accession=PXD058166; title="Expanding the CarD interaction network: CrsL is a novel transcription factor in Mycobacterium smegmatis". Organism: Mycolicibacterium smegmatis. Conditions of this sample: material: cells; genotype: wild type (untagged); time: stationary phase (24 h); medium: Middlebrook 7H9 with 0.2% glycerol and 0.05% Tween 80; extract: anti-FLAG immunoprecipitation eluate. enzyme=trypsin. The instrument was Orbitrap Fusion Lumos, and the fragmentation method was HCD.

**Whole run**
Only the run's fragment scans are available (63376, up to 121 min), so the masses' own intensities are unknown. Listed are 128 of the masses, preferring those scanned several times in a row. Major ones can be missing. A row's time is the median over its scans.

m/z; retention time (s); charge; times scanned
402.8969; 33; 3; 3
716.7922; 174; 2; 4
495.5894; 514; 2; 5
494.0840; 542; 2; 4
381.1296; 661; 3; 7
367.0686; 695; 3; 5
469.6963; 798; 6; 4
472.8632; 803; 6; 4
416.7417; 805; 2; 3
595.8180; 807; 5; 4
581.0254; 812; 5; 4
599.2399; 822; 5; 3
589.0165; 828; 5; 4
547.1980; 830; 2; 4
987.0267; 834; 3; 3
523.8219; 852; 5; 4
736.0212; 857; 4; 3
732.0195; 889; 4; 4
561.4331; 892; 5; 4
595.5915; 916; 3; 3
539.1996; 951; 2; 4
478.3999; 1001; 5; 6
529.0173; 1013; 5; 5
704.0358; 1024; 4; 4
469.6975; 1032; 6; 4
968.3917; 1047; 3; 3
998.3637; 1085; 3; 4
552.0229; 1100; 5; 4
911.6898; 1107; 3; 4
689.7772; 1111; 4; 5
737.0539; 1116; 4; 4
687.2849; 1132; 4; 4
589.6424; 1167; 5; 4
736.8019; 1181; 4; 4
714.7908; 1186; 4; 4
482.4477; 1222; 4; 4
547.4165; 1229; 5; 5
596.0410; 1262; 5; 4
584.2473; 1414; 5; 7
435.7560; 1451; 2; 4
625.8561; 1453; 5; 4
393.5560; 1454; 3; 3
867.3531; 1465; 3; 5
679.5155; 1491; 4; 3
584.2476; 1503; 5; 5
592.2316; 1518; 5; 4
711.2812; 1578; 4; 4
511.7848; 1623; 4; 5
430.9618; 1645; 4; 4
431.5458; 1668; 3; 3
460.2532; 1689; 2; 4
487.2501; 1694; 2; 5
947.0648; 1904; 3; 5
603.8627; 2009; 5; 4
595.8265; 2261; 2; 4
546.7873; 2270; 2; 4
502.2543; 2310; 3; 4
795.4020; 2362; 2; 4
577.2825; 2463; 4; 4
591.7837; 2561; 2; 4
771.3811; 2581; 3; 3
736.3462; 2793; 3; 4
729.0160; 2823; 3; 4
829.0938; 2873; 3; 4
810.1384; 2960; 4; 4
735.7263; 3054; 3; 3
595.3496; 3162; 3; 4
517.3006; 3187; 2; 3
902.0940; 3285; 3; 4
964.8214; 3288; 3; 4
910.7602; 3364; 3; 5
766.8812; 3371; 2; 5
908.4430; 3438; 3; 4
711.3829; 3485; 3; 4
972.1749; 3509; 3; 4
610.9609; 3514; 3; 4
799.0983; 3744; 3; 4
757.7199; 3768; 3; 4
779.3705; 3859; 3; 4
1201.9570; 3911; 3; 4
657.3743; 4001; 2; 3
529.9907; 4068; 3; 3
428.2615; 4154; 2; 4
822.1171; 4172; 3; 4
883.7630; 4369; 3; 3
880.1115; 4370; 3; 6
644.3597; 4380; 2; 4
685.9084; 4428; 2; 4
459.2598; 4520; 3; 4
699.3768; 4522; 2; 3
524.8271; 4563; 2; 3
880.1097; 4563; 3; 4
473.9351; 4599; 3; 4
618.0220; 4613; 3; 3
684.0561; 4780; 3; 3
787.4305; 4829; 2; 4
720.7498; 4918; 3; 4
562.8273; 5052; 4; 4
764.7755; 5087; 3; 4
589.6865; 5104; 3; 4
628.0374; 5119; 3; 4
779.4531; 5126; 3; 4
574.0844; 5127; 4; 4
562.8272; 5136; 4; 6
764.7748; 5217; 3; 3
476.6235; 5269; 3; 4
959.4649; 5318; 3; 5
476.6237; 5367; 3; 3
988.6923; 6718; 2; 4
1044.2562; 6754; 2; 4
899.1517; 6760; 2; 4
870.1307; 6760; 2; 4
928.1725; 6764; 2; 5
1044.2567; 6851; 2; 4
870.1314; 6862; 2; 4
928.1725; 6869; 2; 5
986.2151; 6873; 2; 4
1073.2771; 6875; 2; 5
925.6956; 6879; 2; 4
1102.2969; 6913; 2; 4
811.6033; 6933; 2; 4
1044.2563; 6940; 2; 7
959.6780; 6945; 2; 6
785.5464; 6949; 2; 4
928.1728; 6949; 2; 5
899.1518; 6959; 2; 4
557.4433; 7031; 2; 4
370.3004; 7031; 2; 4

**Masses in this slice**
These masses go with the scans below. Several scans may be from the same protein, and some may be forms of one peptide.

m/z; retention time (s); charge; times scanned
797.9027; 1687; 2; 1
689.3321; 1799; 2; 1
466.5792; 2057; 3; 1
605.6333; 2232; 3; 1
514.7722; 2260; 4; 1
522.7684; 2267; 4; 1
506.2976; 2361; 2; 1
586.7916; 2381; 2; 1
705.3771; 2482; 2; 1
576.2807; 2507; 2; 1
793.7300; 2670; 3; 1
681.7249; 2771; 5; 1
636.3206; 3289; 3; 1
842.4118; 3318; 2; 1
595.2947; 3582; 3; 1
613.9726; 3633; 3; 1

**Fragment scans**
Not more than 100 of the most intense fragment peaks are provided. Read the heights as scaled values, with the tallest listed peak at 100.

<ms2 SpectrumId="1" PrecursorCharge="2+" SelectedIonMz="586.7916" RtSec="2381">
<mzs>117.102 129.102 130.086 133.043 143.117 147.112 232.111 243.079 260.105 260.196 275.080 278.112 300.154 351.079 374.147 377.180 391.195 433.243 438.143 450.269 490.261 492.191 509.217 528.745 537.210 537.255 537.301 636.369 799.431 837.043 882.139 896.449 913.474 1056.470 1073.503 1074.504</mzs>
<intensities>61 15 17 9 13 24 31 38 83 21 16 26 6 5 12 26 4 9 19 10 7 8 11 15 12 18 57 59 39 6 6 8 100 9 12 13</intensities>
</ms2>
Candidate peptides: {"VC(cam)NYVSW(kyn)IK": 0.90}
Peak identities: 129.102 y1-H2O; 130.086 y1-NH3; 133.043 C(cam) immonium; 147.112 y1; 232.111 a2; 260.105 b2; 260.196 y2; 275.080 int(C(cam)N); 278.112 int(NY); 374.147 b3; 377.180 int(NYV); 391.195 int(SW(kyn)I); 433.243 y3-NH3; 438.143 int(C(cam)NY); 450.269 y3; 490.261 int(VSW(kyn)I); 509.217 a4; 528.745 y8-NH3^2; 537.210 b4; 537.255 y8^2; 537.301 y4; 636.369 y5; 799.431 y6; 896.449 y7-NH3; 913.474 y7; 1056.470 y8-NH3; 1073.503 y8; 1074.504 y8 M+1

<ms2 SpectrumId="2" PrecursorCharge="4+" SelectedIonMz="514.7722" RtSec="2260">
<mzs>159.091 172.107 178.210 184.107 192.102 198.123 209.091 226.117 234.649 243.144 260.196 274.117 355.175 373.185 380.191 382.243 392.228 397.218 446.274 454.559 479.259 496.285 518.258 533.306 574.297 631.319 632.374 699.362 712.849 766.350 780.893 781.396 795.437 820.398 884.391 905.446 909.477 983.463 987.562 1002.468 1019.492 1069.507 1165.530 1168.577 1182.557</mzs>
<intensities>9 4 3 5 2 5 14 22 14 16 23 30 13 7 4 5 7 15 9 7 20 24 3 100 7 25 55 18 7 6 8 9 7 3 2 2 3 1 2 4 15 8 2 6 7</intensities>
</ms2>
Candidate peptides: {"NKPGVYTKVC(cam)NYVSWIK": 0.99}
Peak identities: 159.091 W immonium; 226.117 b2-NH3; 243.144 b2; 260.196 y2; 274.117 int(SW); 355.175 int(VSW-H2O); 373.185 int(VSW); 380.191 b4-NH3; 382.243 int(KPGV); 397.218 b4; 446.274 y3; 479.259 b5-NH3; 496.285 b5; 518.258 int(PGVYT); 533.306 y4; 574.297 b10^2; 631.319 b11^2; 632.374 y5; 699.362 y11^2; 712.849 b12^2; 780.893 y12^2; 781.396 y12^2 M+1; 795.437 y6; 909.477 y7; 987.562 b9; 1069.507 y8; 1168.577 y9

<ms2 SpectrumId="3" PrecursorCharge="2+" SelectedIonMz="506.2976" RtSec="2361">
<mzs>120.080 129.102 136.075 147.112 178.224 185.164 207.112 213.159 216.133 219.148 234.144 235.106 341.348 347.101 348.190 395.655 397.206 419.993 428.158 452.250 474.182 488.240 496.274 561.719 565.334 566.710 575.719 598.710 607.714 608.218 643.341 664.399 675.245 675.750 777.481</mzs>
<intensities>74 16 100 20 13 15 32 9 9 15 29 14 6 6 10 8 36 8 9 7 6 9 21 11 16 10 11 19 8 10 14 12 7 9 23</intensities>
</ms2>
Candidate peptides: {"YALVIYAAK": 0.99}
Peak identities: 129.102 y1-H2O; 136.075 Y immonium; 147.112 y1; 207.112 a2; 235.106 b2; 348.190 b3; 452.250 y4; 565.334 y5; 664.399 y6; 777.481 y7

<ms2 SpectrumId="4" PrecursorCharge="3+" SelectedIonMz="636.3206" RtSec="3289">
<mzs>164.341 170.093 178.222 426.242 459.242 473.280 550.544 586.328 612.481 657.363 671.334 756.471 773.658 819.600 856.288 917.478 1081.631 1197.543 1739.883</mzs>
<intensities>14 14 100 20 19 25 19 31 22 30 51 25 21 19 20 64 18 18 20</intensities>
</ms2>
Candidate peptides: {"QVQMIFQDPYASLNPR": 0.60}
Peak identities: 459.242 y8^2; 586.328 y5; 657.363 y6; 917.478 y8

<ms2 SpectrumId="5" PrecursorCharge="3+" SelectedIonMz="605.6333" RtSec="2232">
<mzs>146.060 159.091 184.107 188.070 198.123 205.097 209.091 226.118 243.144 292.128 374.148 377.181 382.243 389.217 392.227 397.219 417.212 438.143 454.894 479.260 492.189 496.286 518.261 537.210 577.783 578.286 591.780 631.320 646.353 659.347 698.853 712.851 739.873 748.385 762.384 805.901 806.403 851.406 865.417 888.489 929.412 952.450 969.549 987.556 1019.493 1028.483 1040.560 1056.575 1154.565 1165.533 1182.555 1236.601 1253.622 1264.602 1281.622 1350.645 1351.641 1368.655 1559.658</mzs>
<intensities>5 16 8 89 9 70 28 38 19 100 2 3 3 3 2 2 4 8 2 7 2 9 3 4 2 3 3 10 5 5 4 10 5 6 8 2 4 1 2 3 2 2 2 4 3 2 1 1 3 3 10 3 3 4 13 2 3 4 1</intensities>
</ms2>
Relative to scan 2, this peptide measures about 241.18 Da lighter. Shared peaks include scan 2's b2, b4, b5, b9, b11^2 and b12^2. Moved by the same mass: scan 2's y3 to 205.097 (y1 here), y4 to 292.128 (y2 here).
Candidate peptides: {"NKPGVYTKVC(cam)NYVSW": 0.99}
Peak identities: 159.091 W immonium; 205.097 y1; 226.118 b2-NH3; 243.144 b2; 292.128 y2; 374.148 int(VC(cam)N); 377.181 int(NYV); 382.243 int(KPGV); 397.219 b4; 417.212 int(PGVY); 438.143 int(C(cam)NY); 479.260 b5-NH3; 496.286 b5; 518.261 int(PGVYT); 537.210 int(VC(cam)NY); 631.320 b11^2; 646.353 int(PGVYTK); 659.347 b6; 712.851 b12^2; 762.384 b13^2; 805.901 b14^2; 888.489 b8; 969.549 b9-H2O; 987.556 b9

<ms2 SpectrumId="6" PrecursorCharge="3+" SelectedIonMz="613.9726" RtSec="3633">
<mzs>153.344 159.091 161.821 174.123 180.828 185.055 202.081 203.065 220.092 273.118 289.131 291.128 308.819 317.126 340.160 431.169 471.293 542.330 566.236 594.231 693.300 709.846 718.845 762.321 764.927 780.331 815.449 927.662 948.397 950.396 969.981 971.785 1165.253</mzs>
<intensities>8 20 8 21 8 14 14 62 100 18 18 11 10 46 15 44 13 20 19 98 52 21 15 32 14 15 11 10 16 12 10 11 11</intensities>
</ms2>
Candidate peptides: {"(cam)-VC(cam)NYVSWIKQTIASN": 0.90}
Peak identities: 159.091 W immonium; 202.081 y2-H2O; 203.065 y2-NH3; 220.092 y2; 273.118 y3-H2O; 289.131 a2; 291.128 y3; 317.126 b2; 431.169 b3; 471.293 int(IKQT); 566.236 a4; 594.231 b4; 693.300 b5; 709.846 b11-H2O^2; 718.845 b11^2; 762.321 b6-H2O; 780.331 b6; 948.397 b7-H2O

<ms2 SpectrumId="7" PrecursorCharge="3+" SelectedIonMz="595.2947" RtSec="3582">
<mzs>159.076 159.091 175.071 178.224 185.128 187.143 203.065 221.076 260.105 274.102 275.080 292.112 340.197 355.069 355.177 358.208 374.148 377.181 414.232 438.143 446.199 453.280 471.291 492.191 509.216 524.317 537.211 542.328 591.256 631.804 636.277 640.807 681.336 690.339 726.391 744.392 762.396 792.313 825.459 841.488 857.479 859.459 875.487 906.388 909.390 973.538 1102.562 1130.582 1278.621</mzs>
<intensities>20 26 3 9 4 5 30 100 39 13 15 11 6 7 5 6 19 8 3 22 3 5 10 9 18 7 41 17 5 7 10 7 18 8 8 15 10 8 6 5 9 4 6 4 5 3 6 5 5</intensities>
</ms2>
Compared with scan 1, this peptide measures about 611.29 Da heavier. Recurring here: that scan's b2, b3 and b4.
Candidate peptides: {"VC(cam)NYVSWIKQTIASN(deam)": 0.98}
Peak identities: 159.076 int(AS); 159.091 W immonium; 185.128 int(IA); 203.065 y2-H2O; 221.076 y2; 260.105 b2; 274.102 y3-H2O; 275.080 int(C(cam)N); 292.112 y3; 340.197 int(KQT-H2O); 358.208 int(KQT); 374.148 b3; 377.181 int(NYV); 414.232 int(QTIA); 438.143 int(C(cam)NY); 471.291 int(IKQT); 509.216 a4; 537.211 b4; 636.277 b5; 681.336 b11-H2O^2; 690.339 b11^2; 744.392 y7-H2O; 762.396 y7; 875.487 y8; 909.390 b7; 1130.582 y10-H2O; 1278.621 b10

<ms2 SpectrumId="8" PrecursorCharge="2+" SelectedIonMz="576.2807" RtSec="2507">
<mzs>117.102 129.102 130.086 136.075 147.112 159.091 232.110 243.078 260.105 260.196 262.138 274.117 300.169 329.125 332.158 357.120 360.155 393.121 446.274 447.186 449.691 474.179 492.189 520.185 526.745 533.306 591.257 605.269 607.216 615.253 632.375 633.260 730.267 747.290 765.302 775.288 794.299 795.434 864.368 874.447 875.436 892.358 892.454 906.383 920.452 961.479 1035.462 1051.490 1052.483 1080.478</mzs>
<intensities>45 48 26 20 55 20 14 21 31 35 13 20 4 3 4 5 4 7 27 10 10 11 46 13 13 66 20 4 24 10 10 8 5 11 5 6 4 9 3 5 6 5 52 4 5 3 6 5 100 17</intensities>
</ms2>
Relative to scan 1, the neutral mass is about 21.02 Da lighter. Shared peaks include scan 1's b2, y1 and y2. Shifted by that mass, divided by the ion's charge: scan 1's y7 to 892.454, y8 to 1052.483, y8^2 to 526.745.
Candidate peptides: {"VC(cam)N(-nh3)YVSWIK": 0.75}
Peak identities: 129.102 y1-H2O; 130.086 y1-NH3; 136.075 Y immonium; 147.112 y1; 159.091 W immonium; 232.110 a2; 260.105 b2; 260.196 y2; 274.117 int(SW); 300.169 int(WI); 329.125 a3; 357.120 b3; 360.155 int(N(-nh3)YV); 446.274 y3; 447.186 int(N(-nh3)YVS); 492.189 a4; 520.185 b4; 526.745 y8^2; 533.306 y4; 632.375 y5; 795.434 y6; 864.368 a7; 874.447 y7-H2O; 892.358 b7; 892.454 y7; 1035.462 y8-NH3; 1052.483 y8

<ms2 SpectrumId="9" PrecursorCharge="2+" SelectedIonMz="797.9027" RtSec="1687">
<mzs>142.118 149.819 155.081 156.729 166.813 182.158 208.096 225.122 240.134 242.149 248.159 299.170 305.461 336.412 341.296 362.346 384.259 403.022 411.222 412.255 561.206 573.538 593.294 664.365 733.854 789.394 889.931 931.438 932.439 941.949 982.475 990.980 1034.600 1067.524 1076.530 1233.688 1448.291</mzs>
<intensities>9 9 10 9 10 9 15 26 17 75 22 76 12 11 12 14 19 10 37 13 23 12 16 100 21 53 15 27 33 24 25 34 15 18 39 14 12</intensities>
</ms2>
Candidate peptides: {"GSGC(cam)AQKNKPGVYTK": 0.90}
Peak identities: 248.159 y2; 411.222 y3; 561.206 b6; 664.365 y6; 789.394 precursor-NH3^2; 931.438 b9; 1034.600 y9; 1233.688 y11

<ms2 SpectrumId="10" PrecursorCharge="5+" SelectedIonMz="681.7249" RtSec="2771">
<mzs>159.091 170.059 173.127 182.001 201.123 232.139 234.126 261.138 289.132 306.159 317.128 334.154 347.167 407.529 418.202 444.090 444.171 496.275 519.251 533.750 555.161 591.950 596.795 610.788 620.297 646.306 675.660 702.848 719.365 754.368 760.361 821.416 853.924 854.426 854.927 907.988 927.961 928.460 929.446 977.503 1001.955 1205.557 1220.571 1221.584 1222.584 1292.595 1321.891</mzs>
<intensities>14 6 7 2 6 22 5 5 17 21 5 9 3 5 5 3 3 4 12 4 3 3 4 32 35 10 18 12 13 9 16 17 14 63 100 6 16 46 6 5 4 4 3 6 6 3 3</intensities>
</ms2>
Candidate peptides: {"C(cam)PWATEIC(cam)KEETPALVDLAPGHAAAC(cam)FHPR": 0.60}
Peak identities: 159.091 W immonium; 407.529 y11^3; 444.171 b3; 533.750 y9^2; 610.788 y11^2; 646.306 y12^2; 702.848 y13^2; 760.361 y14^2; 929.446 y8; 1220.571 y11
Probably co-isolated: WFSLC(cam)RVDGVTVTTADGR [z=3] - 232.139 y2; 334.154 b2; 347.167 y3; 418.202 y4; 519.251 y5; 620.297 y6; 719.365 y7

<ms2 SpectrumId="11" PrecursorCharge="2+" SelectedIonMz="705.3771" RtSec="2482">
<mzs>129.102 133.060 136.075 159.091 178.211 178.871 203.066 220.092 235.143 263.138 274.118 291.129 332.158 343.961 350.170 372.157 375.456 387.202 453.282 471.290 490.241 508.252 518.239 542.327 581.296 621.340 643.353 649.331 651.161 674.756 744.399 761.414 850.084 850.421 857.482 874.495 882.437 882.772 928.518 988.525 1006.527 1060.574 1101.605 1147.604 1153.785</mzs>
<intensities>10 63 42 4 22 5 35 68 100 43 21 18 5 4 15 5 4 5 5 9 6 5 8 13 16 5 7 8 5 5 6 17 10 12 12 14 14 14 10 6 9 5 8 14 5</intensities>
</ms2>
Compared with scan 6, this peptide measures about 430.16 Da lighter. Shared peaks include that scan's y2 and y3. Shifted by that mass: scan 6's b5 to 263.138 (b2 here), b6 to 350.170 (b3 here).
Candidate peptides: {"YVSWIKQTIASN": 0.99}
Peak identities: 133.060 y1; 136.075 Y immonium; 159.091 W immonium; 203.066 y2-NH3; 220.092 y2; 235.143 a2; 263.138 b2; 274.118 int(SW); 291.129 y3; 332.158 b3-H2O; 350.170 b3; 387.202 int(SWI); 471.290 int(IKQT); 518.239 b4-H2O; 621.340 a5; 649.331 b5; 761.414 y7; 874.495 y8; 988.525 b8-H2O; 1006.527 b8; 1060.574 y9; 1101.605 b9-H2O; 1147.604 y10

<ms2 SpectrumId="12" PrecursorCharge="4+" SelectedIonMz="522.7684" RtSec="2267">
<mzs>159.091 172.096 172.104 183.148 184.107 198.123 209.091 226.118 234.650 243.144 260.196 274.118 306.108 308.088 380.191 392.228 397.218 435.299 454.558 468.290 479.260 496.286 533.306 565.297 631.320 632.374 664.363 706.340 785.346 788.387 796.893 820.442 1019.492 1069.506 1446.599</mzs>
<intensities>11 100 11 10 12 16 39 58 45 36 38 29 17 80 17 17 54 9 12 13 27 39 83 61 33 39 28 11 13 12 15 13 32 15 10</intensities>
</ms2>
Candidate peptides: {"NKPGVYTKVC(cam)NYVSW(diox)IK": 0.35}
Peak identities: 159.091 W immonium; 226.118 b2-NH3; 243.144 b2; 260.196 y2; 306.108 int(SW(diox)); 380.191 b4-NH3; 397.218 b4; 468.290 a5; 479.260 b5-NH3; 496.286 b5; 565.297 y4; 631.320 b11^2; 664.363 y5; 796.893 y12^2

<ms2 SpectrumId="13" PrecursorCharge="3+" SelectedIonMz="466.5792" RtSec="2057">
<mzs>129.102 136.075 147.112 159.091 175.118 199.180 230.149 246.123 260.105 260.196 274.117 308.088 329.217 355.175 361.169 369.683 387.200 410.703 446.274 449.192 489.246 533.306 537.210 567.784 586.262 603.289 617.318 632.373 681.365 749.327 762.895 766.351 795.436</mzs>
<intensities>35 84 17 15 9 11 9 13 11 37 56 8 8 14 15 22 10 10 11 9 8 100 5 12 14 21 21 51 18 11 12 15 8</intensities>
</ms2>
Compared with scan 2, this peptide measures about 658.34 Da lighter. Shared peaks include that scan's y2, y3, y4, y5 and y6. Moved by the same mass: scan 2's b9 to 329.217 (b3 here).
Candidate peptides: {"TKVC(cam)NYVSWIK": 0.99}
Peak identities: 129.102 y1-H2O; 136.075 Y immonium; 147.112 y1; 159.091 W immonium; 230.149 b2; 246.123 int(SW-CO); 260.105 int(VC(cam)); 260.196 y2; 274.117 int(SW); 329.217 b3; 387.200 int(SWI); 446.274 y3; 489.246 b4; 533.306 y4; 537.210 int(VC(cam)NY); 586.262 b5-NH3; 603.289 b5; 632.373 y5; 749.327 b6-NH3; 766.351 b6; 795.436 y6

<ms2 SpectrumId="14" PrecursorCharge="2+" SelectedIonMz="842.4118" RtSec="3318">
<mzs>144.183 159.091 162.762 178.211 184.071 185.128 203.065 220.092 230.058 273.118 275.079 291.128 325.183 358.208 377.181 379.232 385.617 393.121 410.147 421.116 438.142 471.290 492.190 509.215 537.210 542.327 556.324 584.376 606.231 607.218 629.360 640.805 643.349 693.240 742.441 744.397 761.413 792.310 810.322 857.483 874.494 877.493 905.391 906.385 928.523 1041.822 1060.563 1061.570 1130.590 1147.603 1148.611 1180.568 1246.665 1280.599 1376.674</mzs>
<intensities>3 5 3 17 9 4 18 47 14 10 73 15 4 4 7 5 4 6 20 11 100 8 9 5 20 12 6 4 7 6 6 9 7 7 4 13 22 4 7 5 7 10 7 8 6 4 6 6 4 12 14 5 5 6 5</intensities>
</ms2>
Compared with scan 6, this peptide measures about 156.09 Da lighter. Recurring here: scan 6's y2 and y3. Moved by the same mass, divided by the ion's charge: scan 6's b3 to 275.079 (b2 here), b4 to 438.142 (b3 here), b5 to 537.210 (b4 here), b11^2 to 640.805 (b10^2 here).
Candidate peptides: {"C(cam)NYVSWIKQTIASN": 0.99}
Peak identities: 159.091 W immonium; 185.128 int(IA); 203.065 y2-NH3; 220.092 y2; 273.118 y3-H2O; 275.079 b2; 291.128 y3; 358.208 int(KQT); 377.181 int(NYV); 410.147 a3; 421.116 b3-NH3; 438.142 b3; 471.290 int(IKQT); 509.215 a4; 537.210 b4; 556.324 int(WIKQ); 606.231 b5-H2O; 607.218 b5-NH3; 640.805 b10^2; 761.413 y7; 792.310 b6-H2O; 810.322 b6; 874.494 y8; 905.391 b7-H2O; 906.385 b7-NH3; 1060.563 y9; 1061.570 y9 M+1; 1147.603 y10; 1148.611 y10 M+1; 1246.665 y11; 1280.599 b10

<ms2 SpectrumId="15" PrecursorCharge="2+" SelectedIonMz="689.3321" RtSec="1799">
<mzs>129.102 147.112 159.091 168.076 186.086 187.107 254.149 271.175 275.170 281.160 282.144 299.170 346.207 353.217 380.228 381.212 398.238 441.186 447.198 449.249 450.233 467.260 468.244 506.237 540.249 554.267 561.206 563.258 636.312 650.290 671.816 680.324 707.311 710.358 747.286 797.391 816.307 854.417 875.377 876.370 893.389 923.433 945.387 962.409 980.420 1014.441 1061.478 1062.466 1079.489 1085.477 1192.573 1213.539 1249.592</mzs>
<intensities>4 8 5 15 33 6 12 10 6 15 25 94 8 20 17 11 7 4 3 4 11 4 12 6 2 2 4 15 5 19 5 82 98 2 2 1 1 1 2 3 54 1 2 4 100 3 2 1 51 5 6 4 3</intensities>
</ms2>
Candidate peptides: {"QGIVSWGSGC(cam)AQK": 0.99}
Peak identities: 129.102 y1-H2O; 147.112 y1; 159.091 W immonium; 168.076 b2-H2O; 186.086 b2; 187.107 int(VS); 271.175 a3; 275.170 y2; 281.160 b3-H2O; 282.144 b3-NH3; 299.170 b3; 346.207 y3; 380.228 b4-H2O; 381.212 b4-NH3; 398.238 b4; 447.198 y8^2; 467.260 b5-H2O; 468.244 b5-NH3; 506.237 y4; 540.249 y10^2; 563.258 y5; 650.290 y6; 680.324 precursor-H2O^2; 707.311 y7; 710.358 b7-H2O; 797.391 b8-H2O; 854.417 b9-H2O; 875.377 y8-H2O; 876.370 y8-NH3; 893.389 y8; 962.409 y9-H2O; 980.420 y9; 1014.441 b10-H2O; 1061.478 y10-H2O; 1062.466 y10-NH3; 1079.489 y10; 1085.477 b11-H2O; 1192.573 y11; 1213.539 b12-H2O; 1249.592 y12

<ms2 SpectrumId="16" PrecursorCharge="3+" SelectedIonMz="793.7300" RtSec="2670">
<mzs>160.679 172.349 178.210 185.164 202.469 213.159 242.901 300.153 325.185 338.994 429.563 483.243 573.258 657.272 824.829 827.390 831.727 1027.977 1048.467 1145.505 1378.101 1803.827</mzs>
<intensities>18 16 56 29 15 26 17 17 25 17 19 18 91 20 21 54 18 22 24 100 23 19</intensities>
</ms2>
Candidate peptides: {"LVLEGDVPSPINPPSGC(cam)SFHTR": 0.60}
Peak identities: 185.164 a2; 213.159 b2; 300.153 int(LEG); 325.185 int(PIN); 573.258 y10^2; 827.390 y15^2; 1048.467 y9; 1145.505 y10

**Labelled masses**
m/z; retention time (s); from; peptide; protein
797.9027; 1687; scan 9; GSGC(cam)AQKNKPGVYTK; PRSS1 of Bos taurus, a contaminant
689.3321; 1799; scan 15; QGIVSWGSGC(cam)AQK; PRSS1 of Bos taurus, a contaminant
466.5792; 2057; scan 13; TKVC(cam)NYVSWIK; PRSS1 of Bos taurus, a contaminant
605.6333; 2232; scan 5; NKPGVYTKVC(cam)NYVSW; PRSS1 of Bos taurus, a contaminant
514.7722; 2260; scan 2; NKPGVYTKVC(cam)NYVSWIK; PRSS1 of Bos taurus, a contaminant
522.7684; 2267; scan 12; NKPGVYTKVC(cam)NYVSW(diox)IK (only a guess); PRSS1 of Bos taurus, a contaminant, if the peptide is right
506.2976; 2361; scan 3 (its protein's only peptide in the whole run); YALVIYAAK; rpoZ (rests on one peptide)
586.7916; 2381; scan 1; VC(cam)NYVSW(kyn)IK; PRSS1 of Bos taurus, a contaminant
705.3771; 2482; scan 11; YVSWIKQTIASN; PRSS1 of Bos taurus, a contaminant
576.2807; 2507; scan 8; VC(cam)N(-nh3)YVSWIK (uncertain); PRSS1 of Bos taurus, a contaminant, if the peptide is right
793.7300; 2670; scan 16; LVLEGDVPSPINPPSGC(cam)SFHTR (uncertain); Oligopeptide transport ATP-binding protein AppF (A0QQ61), if the peptide is right
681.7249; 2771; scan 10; C(cam)PWATEIC(cam)KEETPALVDLAPGHAAAC(cam)FHPR (uncertain); Oligopeptide transport ATP-binding protein AppF (A0QQ61), if the peptide is right
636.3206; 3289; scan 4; QVQMIFQDPYASLNPR (uncertain); Oligopeptide transport ATP-binding protein AppF (A0QQ61), if the peptide is right
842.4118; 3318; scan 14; C(cam)NYVSWIKQTIASN; PRSS1 of Bos taurus, a contaminant
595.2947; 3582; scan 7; VC(cam)NYVSWIKQTIASN(deam); PRSS1 of Bos taurus, a contaminant
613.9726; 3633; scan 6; (cam)-VC(cam)NYVSWIKQTIASN; PRSS1 of Bos taurus, a contaminant

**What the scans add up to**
- Scans 1, 2, 5, 6, 7, 9, 11, 13, 14 and 15: 9 peptides of Serine protease 1 (PRSS1, P00760, Bos taurus), a common contaminant. These scans cover residues 211-246 of its 246 residues. Scans 8 and 12 may belong here too.